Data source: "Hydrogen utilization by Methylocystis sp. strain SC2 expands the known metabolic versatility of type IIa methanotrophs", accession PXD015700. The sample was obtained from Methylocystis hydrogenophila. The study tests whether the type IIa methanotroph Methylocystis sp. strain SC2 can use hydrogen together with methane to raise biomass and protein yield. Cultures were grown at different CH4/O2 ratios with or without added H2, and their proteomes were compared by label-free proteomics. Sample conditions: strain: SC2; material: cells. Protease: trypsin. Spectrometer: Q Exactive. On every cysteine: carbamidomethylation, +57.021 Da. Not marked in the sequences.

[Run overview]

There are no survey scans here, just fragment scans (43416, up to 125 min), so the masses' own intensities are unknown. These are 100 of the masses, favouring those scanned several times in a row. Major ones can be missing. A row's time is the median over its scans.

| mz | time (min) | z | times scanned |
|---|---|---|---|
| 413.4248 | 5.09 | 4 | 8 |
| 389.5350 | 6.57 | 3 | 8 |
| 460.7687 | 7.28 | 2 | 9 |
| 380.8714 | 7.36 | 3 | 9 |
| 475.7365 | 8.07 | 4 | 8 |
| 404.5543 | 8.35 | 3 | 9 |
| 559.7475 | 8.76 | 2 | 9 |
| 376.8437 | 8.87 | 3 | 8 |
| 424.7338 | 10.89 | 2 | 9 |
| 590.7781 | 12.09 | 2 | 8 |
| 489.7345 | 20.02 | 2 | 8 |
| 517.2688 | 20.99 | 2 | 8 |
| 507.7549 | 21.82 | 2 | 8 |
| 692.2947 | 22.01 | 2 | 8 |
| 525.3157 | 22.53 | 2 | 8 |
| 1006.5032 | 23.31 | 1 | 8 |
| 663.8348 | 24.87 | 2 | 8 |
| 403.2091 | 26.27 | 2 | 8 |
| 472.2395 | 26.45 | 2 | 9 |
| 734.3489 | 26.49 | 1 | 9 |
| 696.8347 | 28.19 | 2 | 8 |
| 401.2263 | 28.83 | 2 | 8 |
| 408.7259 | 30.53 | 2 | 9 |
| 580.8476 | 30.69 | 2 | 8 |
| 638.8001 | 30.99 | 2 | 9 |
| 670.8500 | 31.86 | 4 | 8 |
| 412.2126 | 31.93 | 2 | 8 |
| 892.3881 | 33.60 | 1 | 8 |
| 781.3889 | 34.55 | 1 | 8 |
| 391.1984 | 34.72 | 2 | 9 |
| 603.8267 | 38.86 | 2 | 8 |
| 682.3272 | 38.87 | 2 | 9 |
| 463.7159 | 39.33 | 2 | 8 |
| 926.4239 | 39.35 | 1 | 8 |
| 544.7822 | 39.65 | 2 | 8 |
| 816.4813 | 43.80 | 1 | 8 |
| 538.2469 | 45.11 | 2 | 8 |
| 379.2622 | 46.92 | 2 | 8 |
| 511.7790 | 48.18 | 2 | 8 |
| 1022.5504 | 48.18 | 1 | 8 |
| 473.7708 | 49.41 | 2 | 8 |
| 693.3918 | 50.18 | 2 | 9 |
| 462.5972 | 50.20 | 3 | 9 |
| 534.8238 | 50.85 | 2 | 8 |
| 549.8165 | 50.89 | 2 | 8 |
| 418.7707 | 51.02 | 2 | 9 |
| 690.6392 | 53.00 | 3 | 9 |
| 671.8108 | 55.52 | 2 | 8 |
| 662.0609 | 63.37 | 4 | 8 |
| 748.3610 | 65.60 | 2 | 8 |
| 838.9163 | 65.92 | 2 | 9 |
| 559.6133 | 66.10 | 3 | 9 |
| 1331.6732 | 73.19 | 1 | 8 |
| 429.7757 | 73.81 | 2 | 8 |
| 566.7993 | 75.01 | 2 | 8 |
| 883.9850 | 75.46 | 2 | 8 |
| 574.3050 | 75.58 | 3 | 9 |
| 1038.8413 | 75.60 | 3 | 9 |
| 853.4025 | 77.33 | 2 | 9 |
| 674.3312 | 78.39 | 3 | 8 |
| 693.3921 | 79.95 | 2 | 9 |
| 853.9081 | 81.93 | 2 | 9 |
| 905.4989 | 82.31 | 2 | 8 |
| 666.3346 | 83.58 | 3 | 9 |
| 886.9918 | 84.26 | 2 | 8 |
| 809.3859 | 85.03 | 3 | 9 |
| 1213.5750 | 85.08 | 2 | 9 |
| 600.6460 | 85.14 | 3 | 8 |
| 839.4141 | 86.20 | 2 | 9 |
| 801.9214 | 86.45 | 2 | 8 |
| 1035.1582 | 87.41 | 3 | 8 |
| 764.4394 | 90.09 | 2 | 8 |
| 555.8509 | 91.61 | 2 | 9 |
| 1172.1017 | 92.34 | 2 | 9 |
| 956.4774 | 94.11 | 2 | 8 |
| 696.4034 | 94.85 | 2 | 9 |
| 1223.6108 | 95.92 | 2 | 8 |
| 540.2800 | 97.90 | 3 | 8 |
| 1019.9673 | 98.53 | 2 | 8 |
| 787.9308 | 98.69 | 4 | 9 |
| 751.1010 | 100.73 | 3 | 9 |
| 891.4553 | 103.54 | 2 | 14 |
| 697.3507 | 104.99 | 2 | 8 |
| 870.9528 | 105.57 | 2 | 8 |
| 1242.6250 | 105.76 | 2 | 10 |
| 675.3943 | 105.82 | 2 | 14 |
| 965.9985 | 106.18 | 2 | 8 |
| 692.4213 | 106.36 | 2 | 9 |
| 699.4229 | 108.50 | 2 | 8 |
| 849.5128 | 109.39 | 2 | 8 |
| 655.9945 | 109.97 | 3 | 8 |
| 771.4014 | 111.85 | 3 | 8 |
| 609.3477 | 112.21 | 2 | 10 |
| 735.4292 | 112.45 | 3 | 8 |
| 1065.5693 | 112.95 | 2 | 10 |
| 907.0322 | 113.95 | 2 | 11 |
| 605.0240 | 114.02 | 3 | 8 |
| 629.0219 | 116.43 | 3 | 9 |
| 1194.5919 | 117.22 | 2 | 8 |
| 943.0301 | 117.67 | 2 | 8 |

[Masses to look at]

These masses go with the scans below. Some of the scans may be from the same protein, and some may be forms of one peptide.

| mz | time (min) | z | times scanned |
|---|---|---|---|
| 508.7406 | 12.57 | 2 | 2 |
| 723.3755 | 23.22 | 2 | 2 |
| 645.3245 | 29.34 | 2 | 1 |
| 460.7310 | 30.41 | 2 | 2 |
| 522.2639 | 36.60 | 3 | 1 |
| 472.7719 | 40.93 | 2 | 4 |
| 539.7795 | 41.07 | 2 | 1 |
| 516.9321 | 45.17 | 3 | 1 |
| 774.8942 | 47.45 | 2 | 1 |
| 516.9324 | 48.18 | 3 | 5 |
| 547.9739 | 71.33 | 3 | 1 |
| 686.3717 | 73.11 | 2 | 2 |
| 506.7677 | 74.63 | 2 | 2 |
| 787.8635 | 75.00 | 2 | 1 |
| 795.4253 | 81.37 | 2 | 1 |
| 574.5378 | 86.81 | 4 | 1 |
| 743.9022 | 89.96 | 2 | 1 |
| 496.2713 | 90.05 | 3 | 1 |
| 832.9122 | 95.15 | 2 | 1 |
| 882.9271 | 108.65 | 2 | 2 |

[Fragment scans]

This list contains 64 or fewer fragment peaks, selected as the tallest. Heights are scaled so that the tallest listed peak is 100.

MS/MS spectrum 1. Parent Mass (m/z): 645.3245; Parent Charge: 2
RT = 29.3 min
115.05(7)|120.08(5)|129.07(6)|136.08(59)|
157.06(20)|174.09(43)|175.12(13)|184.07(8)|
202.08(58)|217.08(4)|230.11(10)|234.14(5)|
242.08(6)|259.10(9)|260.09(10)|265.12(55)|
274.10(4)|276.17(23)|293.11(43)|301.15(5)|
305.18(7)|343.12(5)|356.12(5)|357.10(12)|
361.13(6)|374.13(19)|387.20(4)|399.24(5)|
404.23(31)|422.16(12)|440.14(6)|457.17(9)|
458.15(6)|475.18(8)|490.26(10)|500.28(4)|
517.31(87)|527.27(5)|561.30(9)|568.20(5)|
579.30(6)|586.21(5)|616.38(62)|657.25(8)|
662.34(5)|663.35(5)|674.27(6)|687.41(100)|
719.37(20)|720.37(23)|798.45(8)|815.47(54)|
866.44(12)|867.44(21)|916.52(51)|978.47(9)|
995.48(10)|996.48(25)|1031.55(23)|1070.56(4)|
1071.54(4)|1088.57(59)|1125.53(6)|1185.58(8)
Peak assignments:
175.12	y1 +R
276.17	y2 +T
404.23	y3 +Q
517.31	y4 +L
616.38	y5 +V
687.41	y6 +A
815.47	y7 +Q
916.52	y8 +T
1031.55	y9 +D
1088.57	y10 +G
202.08	b2 +NS
259.10	b3 +G
374.13	b4 +D
475.18	b5 +T
674.27	b7 +QA
387.20	y3-NH3
500.28	y4-NH3
798.45	y7-NH3
399.24	y7-H2O 2+
1070.56	y10-H2O
1071.54	y10-NH3
579.30	y11-H2O 2+
184.07	b2-H2O
242.08	b3-NH3
356.12	b4-H2O
357.10	b4-NH3
457.17	b5-H2O
458.15	b5-NH3
586.21	b6-NH3
657.25	b7-NH3
996.48	b10-H2O
174.09	a2
217.08	internal-DT
230.11	internal-TQ
260.09	internal-SGD
274.10	internal-GDT
301.15	internal-TQA
361.13	internal-SGDT
Best hit: NSGDTQAVLQTR
Conf.: very high
Competing matches: -
Likely interfering peptide: YEEFGTAGQASK/2 at m/z 644.29, with y2 234.14, b2 293.11, y3 305.18, b3 422.16, y5 490.26, y6 561.30, y7 662.34, y8 719.37, y9 866.44, y10 995.48

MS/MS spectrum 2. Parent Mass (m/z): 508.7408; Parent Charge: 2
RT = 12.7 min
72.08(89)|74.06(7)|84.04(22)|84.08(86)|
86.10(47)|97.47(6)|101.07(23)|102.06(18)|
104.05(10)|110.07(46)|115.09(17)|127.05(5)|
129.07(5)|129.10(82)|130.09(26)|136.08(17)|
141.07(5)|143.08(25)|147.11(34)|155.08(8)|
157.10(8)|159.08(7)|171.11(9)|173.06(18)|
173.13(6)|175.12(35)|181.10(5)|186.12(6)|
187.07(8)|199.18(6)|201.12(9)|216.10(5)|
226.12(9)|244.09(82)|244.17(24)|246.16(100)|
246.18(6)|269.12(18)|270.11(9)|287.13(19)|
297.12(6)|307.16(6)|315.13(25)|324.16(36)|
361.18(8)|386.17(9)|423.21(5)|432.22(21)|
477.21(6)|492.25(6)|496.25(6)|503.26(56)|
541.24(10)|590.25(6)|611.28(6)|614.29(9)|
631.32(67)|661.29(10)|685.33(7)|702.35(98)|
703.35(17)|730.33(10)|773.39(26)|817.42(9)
Peak assignments: no ion series assigned
Best hit: not identified

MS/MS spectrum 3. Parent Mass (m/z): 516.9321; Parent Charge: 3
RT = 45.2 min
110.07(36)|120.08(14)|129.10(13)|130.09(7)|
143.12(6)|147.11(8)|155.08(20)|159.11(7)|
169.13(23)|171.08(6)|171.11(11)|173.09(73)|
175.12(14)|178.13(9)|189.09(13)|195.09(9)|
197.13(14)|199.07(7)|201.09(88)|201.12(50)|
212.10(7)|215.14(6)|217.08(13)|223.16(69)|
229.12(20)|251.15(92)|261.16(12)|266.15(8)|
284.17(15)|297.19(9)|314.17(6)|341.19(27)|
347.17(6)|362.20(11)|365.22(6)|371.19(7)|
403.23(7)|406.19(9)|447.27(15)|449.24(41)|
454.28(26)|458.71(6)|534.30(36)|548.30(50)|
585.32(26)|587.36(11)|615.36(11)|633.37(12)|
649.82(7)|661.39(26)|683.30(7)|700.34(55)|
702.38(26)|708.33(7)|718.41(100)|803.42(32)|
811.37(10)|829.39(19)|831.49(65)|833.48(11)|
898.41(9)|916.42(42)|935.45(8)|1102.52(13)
Peak assignments: no ion series assigned
Best hit: none found

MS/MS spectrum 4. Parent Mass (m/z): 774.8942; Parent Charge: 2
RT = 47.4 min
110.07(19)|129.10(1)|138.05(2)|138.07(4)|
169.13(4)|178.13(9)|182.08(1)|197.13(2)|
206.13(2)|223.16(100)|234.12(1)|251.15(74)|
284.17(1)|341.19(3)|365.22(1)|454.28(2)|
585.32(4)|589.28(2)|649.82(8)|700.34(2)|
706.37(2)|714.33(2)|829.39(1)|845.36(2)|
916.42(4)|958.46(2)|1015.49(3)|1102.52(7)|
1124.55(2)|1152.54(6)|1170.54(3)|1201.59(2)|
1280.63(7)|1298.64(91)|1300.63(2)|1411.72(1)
Peak assignments:
341.19	y3 +GHK
454.28	y4 +I
585.32	y5 +M
700.34	y6 +D
829.39	y7 +E
916.42	y8 +S
1015.49	y9 +V
1298.64	y12 +P[Oxidation]VA
649.82	y12 2+
1411.72	y13 +I
706.37	y13 2+
251.15	b2 +HI
129.10	y1-H2O
1280.63	y12-H2O
223.16	a2
110.07	H immonium
Best hit: HIP[Oxidation]VAVSEDMIGHK
Conf.: high
Competing matches: HIPVAVSEDM[Oxidation]IGHK (very low)

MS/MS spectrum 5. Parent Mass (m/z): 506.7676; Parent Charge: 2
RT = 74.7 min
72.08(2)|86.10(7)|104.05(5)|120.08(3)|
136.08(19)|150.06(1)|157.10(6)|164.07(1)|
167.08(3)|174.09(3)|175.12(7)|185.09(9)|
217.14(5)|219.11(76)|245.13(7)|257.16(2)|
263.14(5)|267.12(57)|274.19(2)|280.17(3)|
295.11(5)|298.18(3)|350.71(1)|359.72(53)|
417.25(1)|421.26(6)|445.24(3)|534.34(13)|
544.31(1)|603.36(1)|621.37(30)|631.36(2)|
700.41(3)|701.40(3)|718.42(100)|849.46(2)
Peak assignments:
175.12	y1 +R
274.19	y2 +V
421.26	y3 +F
534.34	y4 +L
621.37	y5 +S
718.42	y6 +P
359.72	y6 2+
849.46	y7 +M
295.11	b2 +YM
257.16	y2-NH3
603.36	y5-H2O
700.41	y6-H2O
701.40	y6-NH3
350.71	y6-H2O 2+
267.12	a2
157.10	internal-PS-CO
167.08	internal-PS-H2O
185.09	internal-PS
280.17	internal-PSL-H2O
298.18	internal-PSL
445.24	internal-PSLF
544.31	internal-PSLFV
72.08	V immonium
86.10	L/I immonium
104.05	M immonium
120.08	F immonium
136.08	Y immonium
Best hit: YMPSLFVR
Conf.: very high
Competing matches: -

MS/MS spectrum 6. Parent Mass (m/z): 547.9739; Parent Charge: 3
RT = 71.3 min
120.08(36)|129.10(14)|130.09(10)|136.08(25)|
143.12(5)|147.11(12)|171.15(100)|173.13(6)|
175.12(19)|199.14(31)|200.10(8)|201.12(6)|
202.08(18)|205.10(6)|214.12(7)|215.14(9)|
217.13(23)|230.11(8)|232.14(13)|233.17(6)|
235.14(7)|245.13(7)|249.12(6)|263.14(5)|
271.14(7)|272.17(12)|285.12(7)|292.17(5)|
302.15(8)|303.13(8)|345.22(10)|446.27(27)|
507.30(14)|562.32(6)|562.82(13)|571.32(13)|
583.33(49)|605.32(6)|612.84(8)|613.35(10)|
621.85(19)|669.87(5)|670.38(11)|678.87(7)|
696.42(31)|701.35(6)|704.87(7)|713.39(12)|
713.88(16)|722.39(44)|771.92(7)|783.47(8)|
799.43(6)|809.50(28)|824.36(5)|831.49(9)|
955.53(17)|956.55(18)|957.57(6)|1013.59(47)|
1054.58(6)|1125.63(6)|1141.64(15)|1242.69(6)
Peak assignments: no ion series assigned
Best hit: unknown

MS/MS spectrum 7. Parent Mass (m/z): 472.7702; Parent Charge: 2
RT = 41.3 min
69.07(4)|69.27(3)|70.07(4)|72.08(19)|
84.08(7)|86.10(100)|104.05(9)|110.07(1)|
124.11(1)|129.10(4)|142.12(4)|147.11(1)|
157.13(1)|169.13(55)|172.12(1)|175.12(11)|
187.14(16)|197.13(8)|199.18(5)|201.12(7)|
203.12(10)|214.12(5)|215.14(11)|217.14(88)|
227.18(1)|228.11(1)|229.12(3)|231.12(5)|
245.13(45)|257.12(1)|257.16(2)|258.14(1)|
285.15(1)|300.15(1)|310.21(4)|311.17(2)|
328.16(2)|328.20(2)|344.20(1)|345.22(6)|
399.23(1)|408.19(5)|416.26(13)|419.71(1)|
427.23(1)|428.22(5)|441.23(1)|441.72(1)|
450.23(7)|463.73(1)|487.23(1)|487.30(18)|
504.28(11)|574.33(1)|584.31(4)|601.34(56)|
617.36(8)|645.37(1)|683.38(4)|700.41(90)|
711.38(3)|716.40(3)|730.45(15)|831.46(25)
Peak assignments:
175.12	y1 +R
345.22	y3 +AV
416.26	y4 +A
487.30	y5 +A
601.34	y6 +N
700.41	y7 +V
831.46	y8 +M
245.13	b2 +IM
344.20	b3 +V
257.16	y2-NH3
328.20	y3-NH3
399.23	y4-NH3
584.31	y6-NH3
683.38	y7-NH3
217.14	a2
203.12	internal-MV-CO
214.12	internal-VN
231.12	internal-MV
257.12	internal-NAA
285.15	internal-VNA
328.16	internal-NAAA
72.08	V immonium
86.10	L/I immonium
104.05	M immonium
Best hit: IMVNAAAVR
Conf.: very high
Competing matches: -

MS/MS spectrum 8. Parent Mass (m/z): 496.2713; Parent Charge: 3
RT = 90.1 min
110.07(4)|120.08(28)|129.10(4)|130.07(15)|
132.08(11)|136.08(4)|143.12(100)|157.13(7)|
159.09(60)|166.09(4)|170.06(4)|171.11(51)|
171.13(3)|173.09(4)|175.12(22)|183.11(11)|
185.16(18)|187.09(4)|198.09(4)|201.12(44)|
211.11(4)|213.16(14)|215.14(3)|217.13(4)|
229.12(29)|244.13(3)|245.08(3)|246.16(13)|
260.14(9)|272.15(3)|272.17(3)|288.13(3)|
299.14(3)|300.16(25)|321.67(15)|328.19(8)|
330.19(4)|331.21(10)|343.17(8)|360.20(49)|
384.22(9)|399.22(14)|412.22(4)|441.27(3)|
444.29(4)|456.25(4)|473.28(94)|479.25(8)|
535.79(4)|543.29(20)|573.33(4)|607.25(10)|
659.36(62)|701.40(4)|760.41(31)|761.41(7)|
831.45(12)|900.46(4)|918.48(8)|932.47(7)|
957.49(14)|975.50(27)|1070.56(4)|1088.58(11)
Peak assignments:
175.12	y1 +R
246.16	y2 +A
360.20	y3 +N
473.28	y4 +L
659.36	y5 +W
330.19	y5 2+
760.41	y6 +T
831.45	y7 +A
918.48	y8 +S
975.50	y9 +G
1088.58	y10 +L
171.11	b2 +GL
300.16	b3 +E
399.22	b4 +V
343.17	y3-NH3
456.25	y4-NH3
321.67	y5-NH3 2+
900.46	y8-H2O
957.49	y9-H2O
479.25	y9-H2O 2+
1070.56	y10-H2O
535.79	y10-H2O 2+
143.12	a2
173.09	internal-AT
185.16	internal-VL-CO
201.12	internal-EV-CO
211.11	internal-EV-H2O
213.16	internal-VL
229.12	internal-EV
260.14	internal-TW-CO
288.13	internal-TW
159.09	W immonium
Best hit: GLEVLGSATWLNAR
Conf.: very high
Competing matches: -

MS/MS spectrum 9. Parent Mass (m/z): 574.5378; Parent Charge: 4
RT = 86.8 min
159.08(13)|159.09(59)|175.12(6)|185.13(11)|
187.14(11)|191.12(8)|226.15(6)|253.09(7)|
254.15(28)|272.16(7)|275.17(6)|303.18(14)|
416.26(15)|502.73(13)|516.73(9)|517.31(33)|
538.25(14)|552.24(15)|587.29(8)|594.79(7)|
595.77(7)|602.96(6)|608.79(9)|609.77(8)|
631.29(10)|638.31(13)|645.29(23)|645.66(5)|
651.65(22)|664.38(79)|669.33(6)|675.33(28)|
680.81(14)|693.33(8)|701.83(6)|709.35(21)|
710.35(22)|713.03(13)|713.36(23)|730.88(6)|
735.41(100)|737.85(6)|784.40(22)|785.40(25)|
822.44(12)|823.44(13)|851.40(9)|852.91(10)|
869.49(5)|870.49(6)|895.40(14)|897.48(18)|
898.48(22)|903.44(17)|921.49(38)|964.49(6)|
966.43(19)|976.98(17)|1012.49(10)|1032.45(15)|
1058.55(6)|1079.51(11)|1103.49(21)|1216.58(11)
Peak assignments: no ion series assigned
Best hit: unknown

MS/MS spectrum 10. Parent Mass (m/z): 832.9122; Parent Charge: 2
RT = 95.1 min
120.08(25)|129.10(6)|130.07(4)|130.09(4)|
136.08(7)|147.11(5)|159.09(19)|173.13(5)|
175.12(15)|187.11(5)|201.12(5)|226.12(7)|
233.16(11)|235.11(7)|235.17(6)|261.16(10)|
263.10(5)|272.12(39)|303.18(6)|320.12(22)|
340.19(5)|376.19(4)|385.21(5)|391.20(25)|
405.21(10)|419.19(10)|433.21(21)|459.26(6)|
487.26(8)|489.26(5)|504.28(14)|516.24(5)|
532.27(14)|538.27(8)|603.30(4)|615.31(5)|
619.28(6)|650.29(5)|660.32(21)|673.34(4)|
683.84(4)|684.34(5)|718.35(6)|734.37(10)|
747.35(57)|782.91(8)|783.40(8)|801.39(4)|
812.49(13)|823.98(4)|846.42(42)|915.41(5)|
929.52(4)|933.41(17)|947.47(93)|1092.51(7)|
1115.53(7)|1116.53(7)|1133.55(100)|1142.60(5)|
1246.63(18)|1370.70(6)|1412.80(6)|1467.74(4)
Peak assignments:
175.12	y1 +R
303.18	y2 +Q
489.26	y3 +W
603.30	y4 +N
660.32	y5 +G
747.35	y6 +S
846.42	y7 +V
947.47	y8 +T
1133.55	y9 +W
1246.63	y10 +L
272.12	b3 +VGD
419.19	b4 +F
532.27	b5 +L
718.35	b6 +W
1115.53	y9-H2O
801.39	b7-H2O
129.10	a2
391.20	a4
504.28	a5
173.13	internal-TV-CO
187.11	internal-VS
201.12	internal-TV
233.16	internal-FL-CO
235.11	internal-DF-CO
261.16	internal-FL
263.10	internal-DF
320.12	internal-GDF
376.19	internal-DFL
433.21	internal-GDFL
120.08	F immonium
159.09	W immonium
1116.53	y9-H2O iso1
Best hit: VGDFLWTVSGNWQR
Conf.: very high
Competing matches: -

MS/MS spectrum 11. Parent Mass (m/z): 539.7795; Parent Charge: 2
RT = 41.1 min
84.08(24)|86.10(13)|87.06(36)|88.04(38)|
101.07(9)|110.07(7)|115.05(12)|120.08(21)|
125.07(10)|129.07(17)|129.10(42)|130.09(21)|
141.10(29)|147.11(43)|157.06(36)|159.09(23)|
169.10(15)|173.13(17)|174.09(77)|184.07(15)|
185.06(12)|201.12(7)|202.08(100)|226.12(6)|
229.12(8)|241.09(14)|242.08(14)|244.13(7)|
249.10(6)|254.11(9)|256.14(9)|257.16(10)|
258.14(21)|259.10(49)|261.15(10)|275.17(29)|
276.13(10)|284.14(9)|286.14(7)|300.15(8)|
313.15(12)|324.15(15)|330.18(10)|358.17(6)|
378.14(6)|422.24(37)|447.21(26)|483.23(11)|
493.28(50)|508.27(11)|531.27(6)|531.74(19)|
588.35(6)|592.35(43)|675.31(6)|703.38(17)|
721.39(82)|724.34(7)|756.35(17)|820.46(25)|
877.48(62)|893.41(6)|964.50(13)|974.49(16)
Peak assignments:
147.11	y1 +K
275.17	y2 +Q
422.24	y3 +F
493.28	y4 +A
592.35	y5 +V
721.39	y6 +E
820.46	y7 +V
877.48	y8 +G
964.50	y9 +S
202.08	b2 +NS
259.10	b3 +G
358.17	b4 +V
129.10	y1-H2O
130.09	y1-NH3
258.14	y2-NH3
703.38	y6-H2O
184.07	b2-H2O
185.06	b2-NH3
241.09	b3-H2O
242.08	b3-NH3
87.06	a1
174.09	a2
330.18	a4
531.27	precursor-NH3 2+
201.12	internal-VE-CO
226.12	internal-SGV-H2O
229.12	internal-VE
244.13	internal-SGV
276.13	internal-FQ
286.14	internal-GVE
300.15	internal-EVA
84.08	K-NH3 immonium
101.07	Q immonium
120.08	F immonium
Best hit: NSGVEVAFQK
Conf.: very high
Competing matches: -

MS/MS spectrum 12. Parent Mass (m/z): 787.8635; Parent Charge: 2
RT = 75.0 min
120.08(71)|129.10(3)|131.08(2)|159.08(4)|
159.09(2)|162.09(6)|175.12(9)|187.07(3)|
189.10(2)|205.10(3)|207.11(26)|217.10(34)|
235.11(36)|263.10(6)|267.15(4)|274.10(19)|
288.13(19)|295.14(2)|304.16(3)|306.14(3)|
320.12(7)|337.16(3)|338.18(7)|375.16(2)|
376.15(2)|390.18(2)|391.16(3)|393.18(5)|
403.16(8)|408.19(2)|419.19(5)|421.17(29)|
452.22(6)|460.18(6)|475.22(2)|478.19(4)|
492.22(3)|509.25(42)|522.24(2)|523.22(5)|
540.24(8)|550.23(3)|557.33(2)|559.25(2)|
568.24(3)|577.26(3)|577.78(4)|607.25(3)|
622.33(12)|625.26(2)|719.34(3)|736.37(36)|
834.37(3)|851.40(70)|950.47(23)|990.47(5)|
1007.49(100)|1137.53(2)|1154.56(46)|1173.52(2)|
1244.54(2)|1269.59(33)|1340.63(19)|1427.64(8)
Peak assignments:
175.12	y1 +R
338.18	y2 +Y
452.22	y3 +N
509.25	y4 +G
622.33	y5 +I
736.37	y6 +N
851.40	y7 +D
950.47	y8 +V
1007.49	y9 +G
1154.56	y10 +F
577.78	y10 2+
1269.59	y11 +D
1340.63	y12 +A
1427.64	y13 +S
235.11	b2 +FS
306.14	b3 +A
421.17	b4 +D
568.24	b5 +F
625.26	b6 +G
492.22	y4-NH3
834.37	y7-NH3
990.47	y9-NH3
1137.53	y10-NH3
217.10	b2-H2O
288.13	b3-H2O
403.16	b4-H2O
550.23	b5-H2O
607.25	b6-H2O
207.11	a2
393.18	a4
540.24	a5
131.08	internal-SA-CO
159.08	internal-SA
187.07	internal-AD
205.10	internal-FG
263.10	internal-DF
274.10	internal-SAD
304.16	internal-FGV
320.12	internal-DFG
391.16	internal-ADFG
419.19	internal-DFGV
120.08	F immonium
Best hit: FSADFGVDNIGNYR
Conf.: very high
Competing matches: -

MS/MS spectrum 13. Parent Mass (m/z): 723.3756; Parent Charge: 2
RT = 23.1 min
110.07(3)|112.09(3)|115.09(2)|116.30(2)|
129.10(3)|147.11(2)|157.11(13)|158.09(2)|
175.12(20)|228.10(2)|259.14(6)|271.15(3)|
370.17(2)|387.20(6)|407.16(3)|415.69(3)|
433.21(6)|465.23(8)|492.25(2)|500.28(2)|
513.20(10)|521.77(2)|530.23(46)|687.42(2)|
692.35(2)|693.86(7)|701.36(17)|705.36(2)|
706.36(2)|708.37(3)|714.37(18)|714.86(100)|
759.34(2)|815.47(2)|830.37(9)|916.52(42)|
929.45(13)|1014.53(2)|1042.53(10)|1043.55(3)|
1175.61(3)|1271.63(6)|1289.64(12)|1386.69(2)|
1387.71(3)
Relative to scan 1, the neutral mass is about 156.10 Da heavier. Shared peaks include that scan's y1, y6, y7 and y8. Moved by the same mass: scan 1's b4 to 530.23 (b5 here), b7 to 830.37 (b8 here).
Peak assignments:
175.12	y1 +R
687.42	y6
815.47	y7 +Q
916.52	y8 +T
1175.61	y11 +SGD
1289.64	y12 +N
271.15	b2 +RN
530.23	b5 +SGD
759.34	b7 +TQ
830.37	b8 +A
415.69	b8 2+
929.45	b9 +V
465.23	b9 2+
1042.53	b10 +L
521.77	b10 2+
1271.63	b12 +QT
157.11	y1-H2O
158.09	y1-NH3
259.14	y2-NH3
387.20	y3-NH3
500.28	y4-NH3
1014.53	y9-NH3
513.20	b5-NH3
714.37	precursor-H2O 2+
714.86	precursor-NH3 2+
112.09	R-NH3 immonium
Best hit: RNSGDTQAVLQTR
Conf.: very high
Competing matches: -

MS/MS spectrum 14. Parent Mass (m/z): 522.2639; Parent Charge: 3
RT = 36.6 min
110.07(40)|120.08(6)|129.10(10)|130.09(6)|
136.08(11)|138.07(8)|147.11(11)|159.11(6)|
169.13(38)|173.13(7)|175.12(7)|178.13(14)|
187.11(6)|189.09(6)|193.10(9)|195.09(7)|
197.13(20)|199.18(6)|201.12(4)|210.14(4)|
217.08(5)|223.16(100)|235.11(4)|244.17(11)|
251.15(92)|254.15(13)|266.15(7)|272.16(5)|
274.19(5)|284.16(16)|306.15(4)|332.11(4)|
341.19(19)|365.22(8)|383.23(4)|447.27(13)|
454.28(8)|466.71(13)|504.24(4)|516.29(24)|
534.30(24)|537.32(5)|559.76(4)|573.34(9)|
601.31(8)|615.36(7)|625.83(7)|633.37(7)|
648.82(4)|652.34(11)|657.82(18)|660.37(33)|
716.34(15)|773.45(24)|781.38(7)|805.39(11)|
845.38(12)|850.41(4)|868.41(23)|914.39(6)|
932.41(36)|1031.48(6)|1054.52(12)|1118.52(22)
Peak assignments: no ion series assigned
Best hit: no confident match

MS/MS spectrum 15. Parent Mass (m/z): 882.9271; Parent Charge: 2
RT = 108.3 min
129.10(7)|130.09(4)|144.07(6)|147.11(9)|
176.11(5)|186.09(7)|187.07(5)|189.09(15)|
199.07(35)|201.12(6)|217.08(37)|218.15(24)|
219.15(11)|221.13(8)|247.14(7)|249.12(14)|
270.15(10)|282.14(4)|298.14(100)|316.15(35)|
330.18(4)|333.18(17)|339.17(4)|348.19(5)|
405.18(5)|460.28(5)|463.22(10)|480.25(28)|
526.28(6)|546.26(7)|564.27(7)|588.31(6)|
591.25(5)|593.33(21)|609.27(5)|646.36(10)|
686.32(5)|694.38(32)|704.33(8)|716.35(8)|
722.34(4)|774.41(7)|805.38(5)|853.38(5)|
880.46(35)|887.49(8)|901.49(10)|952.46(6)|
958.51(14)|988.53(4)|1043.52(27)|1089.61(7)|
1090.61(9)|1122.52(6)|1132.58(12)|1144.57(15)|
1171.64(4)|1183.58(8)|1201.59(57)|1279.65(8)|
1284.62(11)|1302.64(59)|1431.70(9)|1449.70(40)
Peak assignments:
147.11	y1 +K
218.15	y2 +A
333.18	y3 +D
480.25	y4 +F
593.33	y5 +L
694.38	y6 +T
880.46	y7 +W
1043.52	y8 +Y
1144.57	y9 +T
1201.59	y10 +G
1302.64	y11 +T
1449.70	y12 +F
217.08	b2 +DT
316.15	b3 +V
463.22	b4 +F
564.27	b5 +T
722.34	b7 +GT
129.10	y1-H2O
130.09	y1-NH3
201.12	y2-NH3
1183.58	y10-H2O
1284.62	y11-H2O
1431.70	y12-H2O
716.35	y12-H2O 2+
199.07	b2-H2O
298.14	b3-H2O
546.26	b5-H2O
189.09	a2
219.15	internal-VF-CO
221.13	internal-FT-CO
247.14	internal-VF
249.12	internal-FT
330.18	internal-TVF-H2O
348.19	internal-TVF
Best hit: DTVFTGTYWTLFDAK
Conf.: very high
Competing matches: -
Likely interfering peptide: EGLGQFGSGWVWLEAK/2 at m/z 882.44, with b2 187.07, y4 460.28, y5 646.36, y8 988.53, y10 1132.58, y11 1279.65

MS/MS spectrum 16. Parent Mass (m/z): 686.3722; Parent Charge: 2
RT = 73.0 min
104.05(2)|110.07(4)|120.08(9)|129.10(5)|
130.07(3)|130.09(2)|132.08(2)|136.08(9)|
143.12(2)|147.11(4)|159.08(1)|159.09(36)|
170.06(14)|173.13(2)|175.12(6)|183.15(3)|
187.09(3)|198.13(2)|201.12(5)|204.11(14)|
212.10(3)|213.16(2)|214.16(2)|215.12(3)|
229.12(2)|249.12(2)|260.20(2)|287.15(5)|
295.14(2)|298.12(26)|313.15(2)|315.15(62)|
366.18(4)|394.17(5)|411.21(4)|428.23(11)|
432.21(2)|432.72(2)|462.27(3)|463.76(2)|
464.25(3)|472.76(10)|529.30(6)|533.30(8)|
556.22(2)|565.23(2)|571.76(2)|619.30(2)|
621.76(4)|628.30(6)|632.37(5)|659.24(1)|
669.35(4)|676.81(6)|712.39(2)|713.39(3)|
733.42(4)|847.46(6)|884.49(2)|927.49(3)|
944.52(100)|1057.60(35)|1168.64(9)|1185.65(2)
Peak assignments:
175.12	y1 +R
462.27	y4 +SVT
533.30	y5 +A
632.37	y6 +V
733.42	y7 +T
847.46	y8 +N
944.52	y9 +P
472.76	y9 2+
1057.60	y10 +L
529.30	y10 2+
1185.65	y11 +Q
315.15	b2 +WQ
428.23	b3 +L
927.49	y9-NH3
463.76	y9-H2O 2+
464.25	y9-NH3 2+
1168.64	y11-NH3
298.12	b2-NH3
287.15	a2
173.13	internal-TV-CO
201.12	internal-TV
212.10	internal-PN
295.14	internal-PNT-H2O
313.15	internal-PNT
159.09	W immonium
Best hit: WQLPNTVASVTR
Conf.: very high
Competing matches: -

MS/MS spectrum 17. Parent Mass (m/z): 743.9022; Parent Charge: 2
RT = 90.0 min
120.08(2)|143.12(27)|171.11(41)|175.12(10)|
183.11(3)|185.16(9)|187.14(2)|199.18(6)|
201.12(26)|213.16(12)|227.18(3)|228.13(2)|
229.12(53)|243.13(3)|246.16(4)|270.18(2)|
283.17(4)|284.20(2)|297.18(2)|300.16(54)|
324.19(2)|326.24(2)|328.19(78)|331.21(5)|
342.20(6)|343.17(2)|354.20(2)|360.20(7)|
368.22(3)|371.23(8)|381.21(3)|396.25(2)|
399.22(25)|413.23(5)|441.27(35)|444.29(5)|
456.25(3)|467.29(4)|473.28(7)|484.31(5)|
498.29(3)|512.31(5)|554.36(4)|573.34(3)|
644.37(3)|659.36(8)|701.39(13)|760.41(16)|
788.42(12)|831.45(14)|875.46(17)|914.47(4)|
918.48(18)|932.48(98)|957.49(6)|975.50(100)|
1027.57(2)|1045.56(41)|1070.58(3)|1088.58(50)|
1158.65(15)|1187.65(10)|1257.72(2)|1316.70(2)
The same neutral mass as scan 8, at another charge and at about the same time. Shared peaks include scan 8's y3, y4, y5, y6, y7, y8, y9 and y10.
Peak assignments:
175.12	y1 +R
246.16	y2 +A
360.20	y3 +N
473.28	y4 +L
659.36	y5 +W
760.41	y6 +T
831.45	y7 +A
918.48	y8 +S
975.50	y9 +G
1088.58	y10 +L
1187.65	y11 +V
1316.70	y12 +E
171.11	b2 +GL
300.16	b3 +E
399.22	b4 +V
512.31	b5 +L
343.17	y3-NH3
957.49	y9-H2O
1070.58	y10-H2O
381.21	b4-H2O
143.12	a2
371.23	a4
484.31	a5
185.16	internal-VL-CO
213.16	internal-VL
228.13	internal-LN
243.13	internal-LE
270.18	internal-VLG
324.19	internal-LEV-H2O
342.20	internal-LEV
Best hit: GLEVLGSATWLNAR
Conf.: very high
Competing matches: -
Likely interfering peptide: DIVLIGSSGAELGVR/2 at m/z 743.42, with b2 229.12, b3 328.19, y3 331.21, b4 441.27, y4 444.29, b5 554.36, y5 573.34, y6 644.37, y7 701.39, y8 788.42, y9 875.46, y10 932.48, y11 1045.56, y12 1158.65, y13 1257.72

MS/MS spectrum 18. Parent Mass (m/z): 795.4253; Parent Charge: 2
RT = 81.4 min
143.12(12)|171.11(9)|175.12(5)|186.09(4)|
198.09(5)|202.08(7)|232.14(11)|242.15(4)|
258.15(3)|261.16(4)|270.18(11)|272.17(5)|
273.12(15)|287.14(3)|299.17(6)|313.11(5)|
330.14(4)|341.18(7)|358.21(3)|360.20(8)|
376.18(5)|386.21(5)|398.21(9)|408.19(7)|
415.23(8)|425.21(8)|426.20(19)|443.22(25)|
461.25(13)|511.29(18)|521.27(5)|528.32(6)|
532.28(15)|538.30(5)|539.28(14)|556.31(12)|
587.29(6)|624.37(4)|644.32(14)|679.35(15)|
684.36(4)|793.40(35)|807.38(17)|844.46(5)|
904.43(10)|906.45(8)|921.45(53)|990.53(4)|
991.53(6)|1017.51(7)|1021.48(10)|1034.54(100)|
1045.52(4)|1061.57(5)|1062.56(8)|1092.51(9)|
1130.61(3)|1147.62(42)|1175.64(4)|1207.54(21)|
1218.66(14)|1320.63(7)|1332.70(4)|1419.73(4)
Peak assignments:
175.12	y1 +R
232.14	y2 +G
360.20	y3 +Q
461.25	y4 +T
532.28	y5 +A
679.35	y6 +F
793.40	y7 +N
921.45	y8 +Q
1034.54	y9 +L
1147.62	y10 +I
1218.66	y11 +A
1332.70	y12 +N
1419.73	y13 +S
171.11	b2 +GL
258.15	b3 +S
443.22	b5 +NA
556.31	b6 +I
904.43	y8-NH3
1017.51	y9-NH3
425.21	b5-H2O
426.20	b5-NH3
538.30	b6-H2O
539.28	b6-NH3
143.12	a2
415.23	a5
528.32	a6
186.09	internal-NA
202.08	internal-SN
242.15	internal-LQ
273.12	internal-SNA
287.14	internal-TQG
299.17	internal-NAI
386.21	internal-LSNA
Best hit: GLSNAILQNFATQGR
Conf.: very high
Competing matches: -

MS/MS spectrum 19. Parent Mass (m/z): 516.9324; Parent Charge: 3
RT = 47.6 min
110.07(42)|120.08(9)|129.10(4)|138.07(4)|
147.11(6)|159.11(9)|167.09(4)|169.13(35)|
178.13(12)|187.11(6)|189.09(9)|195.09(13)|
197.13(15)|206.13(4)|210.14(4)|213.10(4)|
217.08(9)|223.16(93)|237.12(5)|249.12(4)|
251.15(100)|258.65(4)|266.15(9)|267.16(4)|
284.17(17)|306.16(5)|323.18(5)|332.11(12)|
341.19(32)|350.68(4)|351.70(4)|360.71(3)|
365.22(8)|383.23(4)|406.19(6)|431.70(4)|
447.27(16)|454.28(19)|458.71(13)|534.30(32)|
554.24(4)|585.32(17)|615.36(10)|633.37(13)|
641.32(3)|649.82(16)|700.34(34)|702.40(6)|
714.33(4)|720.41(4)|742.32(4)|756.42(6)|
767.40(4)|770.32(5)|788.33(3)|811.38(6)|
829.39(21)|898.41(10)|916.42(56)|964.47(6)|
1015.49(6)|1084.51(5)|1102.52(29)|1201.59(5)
The same neutral mass as scan 4, at another charge and at about the same time. Recurring here: that scan's y3, y4, y5, y6, y7, y8, y9 and y12 2+.
Peak assignments:
147.11	y1 +K
341.19	y3 +GH
454.28	y4 +I
585.32	y5 +M
700.34	y6 +D
350.68	y6 2+
829.39	y7 +E
916.42	y8 +S
458.71	y8 2+
1015.49	y9 +V
649.82	y12 2+ +P[Oxidation]VA
251.15	b2 +HI
534.30	b5 +P[Oxidation]VA
633.37	b6 +V
720.41	b7 +S
360.71	b7 2+
964.47	b9 +ED
129.10	y1-H2O
323.18	y3-H2O
811.38	y7-H2O
406.19	y7-H2O 2+
898.41	y8-H2O
258.65	b5-H2O 2+
615.36	b6-H2O
702.40	b7-H2O
351.70	b7-H2O 2+
223.16	a2
159.11	internal-VS-CO
167.09	internal-GH-CO
187.11	internal-VS
189.09	internal-SE-CO
195.09	internal-GH
217.08	internal-SE
332.11	internal-SED
383.23	internal-P[Oxidation]VAV
110.07	H immonium
Best hit: HIP[Oxidation]VAVSEDMIGHK
Conf.: very high
Competing matches: -

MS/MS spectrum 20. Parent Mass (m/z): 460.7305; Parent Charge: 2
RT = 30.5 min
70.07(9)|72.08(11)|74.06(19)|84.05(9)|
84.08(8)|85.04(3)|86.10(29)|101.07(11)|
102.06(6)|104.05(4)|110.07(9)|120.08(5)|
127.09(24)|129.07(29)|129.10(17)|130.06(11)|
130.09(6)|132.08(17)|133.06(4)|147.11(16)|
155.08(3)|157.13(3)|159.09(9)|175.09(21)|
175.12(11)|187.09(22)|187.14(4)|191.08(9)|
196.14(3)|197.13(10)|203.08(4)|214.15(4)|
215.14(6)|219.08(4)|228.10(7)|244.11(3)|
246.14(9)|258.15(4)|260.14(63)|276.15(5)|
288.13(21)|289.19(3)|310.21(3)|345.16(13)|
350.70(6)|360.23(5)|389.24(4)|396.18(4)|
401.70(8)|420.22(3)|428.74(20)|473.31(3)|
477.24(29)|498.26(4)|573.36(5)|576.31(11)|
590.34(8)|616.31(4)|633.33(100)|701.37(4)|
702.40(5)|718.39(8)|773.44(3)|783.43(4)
Peak assignments:
175.12	y1 +R
420.22	y4 +SSA
477.24	y5 +G
576.31	y6 +V
633.33	y7 +G
288.13	b2 +TW
345.16	b3 +G
616.31	y7-NH3
401.70	y8-NH3 2+
74.06	a1
260.14	a2
244.11	internal-WG
72.08	V immonium
159.09	W immonium
Best hit: TWGVGSSAR
Conf.: very high
Competing matches: -
Likely interfering peptide: AMQMVAAAK/2 at m/z 460.74, with y1 147.11, b2 203.08, y3 289.19, y4 360.23, y6 590.34, y7 718.39

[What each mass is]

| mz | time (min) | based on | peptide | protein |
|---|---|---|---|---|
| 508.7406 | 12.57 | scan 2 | unassigned | - |
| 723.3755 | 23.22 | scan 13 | RNSGDTQAVLQTR | TonB-dependent receptor (A0ABX6EM50) |
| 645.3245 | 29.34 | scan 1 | NSGDTQAVLQTR | TonB-dependent receptor (A0ABX6EM50) |
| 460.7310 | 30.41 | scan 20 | TWGVGSSAR | TonB-dependent receptor (A0ABX6EM50) |
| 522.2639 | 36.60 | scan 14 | unassigned | - |
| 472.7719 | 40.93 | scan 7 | IMVNAAAVR | TonB-dependent receptor (A0ABX6EM50) |
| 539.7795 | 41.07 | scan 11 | NSGVEVAFQK | TonB-dependent receptor (A0ABX6EM50) |
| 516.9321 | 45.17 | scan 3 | unassigned | - |
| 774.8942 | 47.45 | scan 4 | HIP[Oxidation]VAVSEDMIGHK (site uncertain) | rpsS |
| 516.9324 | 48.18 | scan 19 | HIP[Oxidation]VAVSEDMIGHK | rpsS |
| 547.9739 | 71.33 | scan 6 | unassigned | - |
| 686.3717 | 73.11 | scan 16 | WQLPNTVASVTR | TonB-dependent receptor (A0ABX6EM50) |
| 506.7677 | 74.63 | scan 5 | YMPSLFVR | TonB-dependent receptor (A0ABX6EM50) |
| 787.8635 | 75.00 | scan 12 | FSADFGVDNIGNYR | TonB-dependent receptor (A0ABX6EM50) |
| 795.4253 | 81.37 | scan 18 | GLSNAILQNFATQGR | TonB-dependent receptor (A0ABX6EM50) |
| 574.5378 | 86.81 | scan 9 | unassigned | - |
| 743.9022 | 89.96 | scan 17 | GLEVLGSATWLNAR | TonB-dependent receptor (A0ABX6EM50) |
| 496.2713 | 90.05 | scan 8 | GLEVLGSATWLNAR | TonB-dependent receptor (A0ABX6EM50) |
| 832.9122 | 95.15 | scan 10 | VGDFLWTVSGNWQR | TonB-dependent receptor (A0ABX6EM50) |
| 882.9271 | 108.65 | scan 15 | DTVFTGTYWTLFDAK | TonB-dependent receptor (A0ABX6EM50) |

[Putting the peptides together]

- Scans 1, 5, 7, 8, 10, 11, 12, 13, 15, 16, 17, 18 and 20: 12 peptides of TonB-dependent receptor (F7D13_11040, A0ABX6EM50, Methylocystis rosea). These scans cover residues 91-102, 120-127, 129-150, 251-264, 359-373, 380-388, 430-444, 678-687, 694-707 and 801-814 of its 866 residues.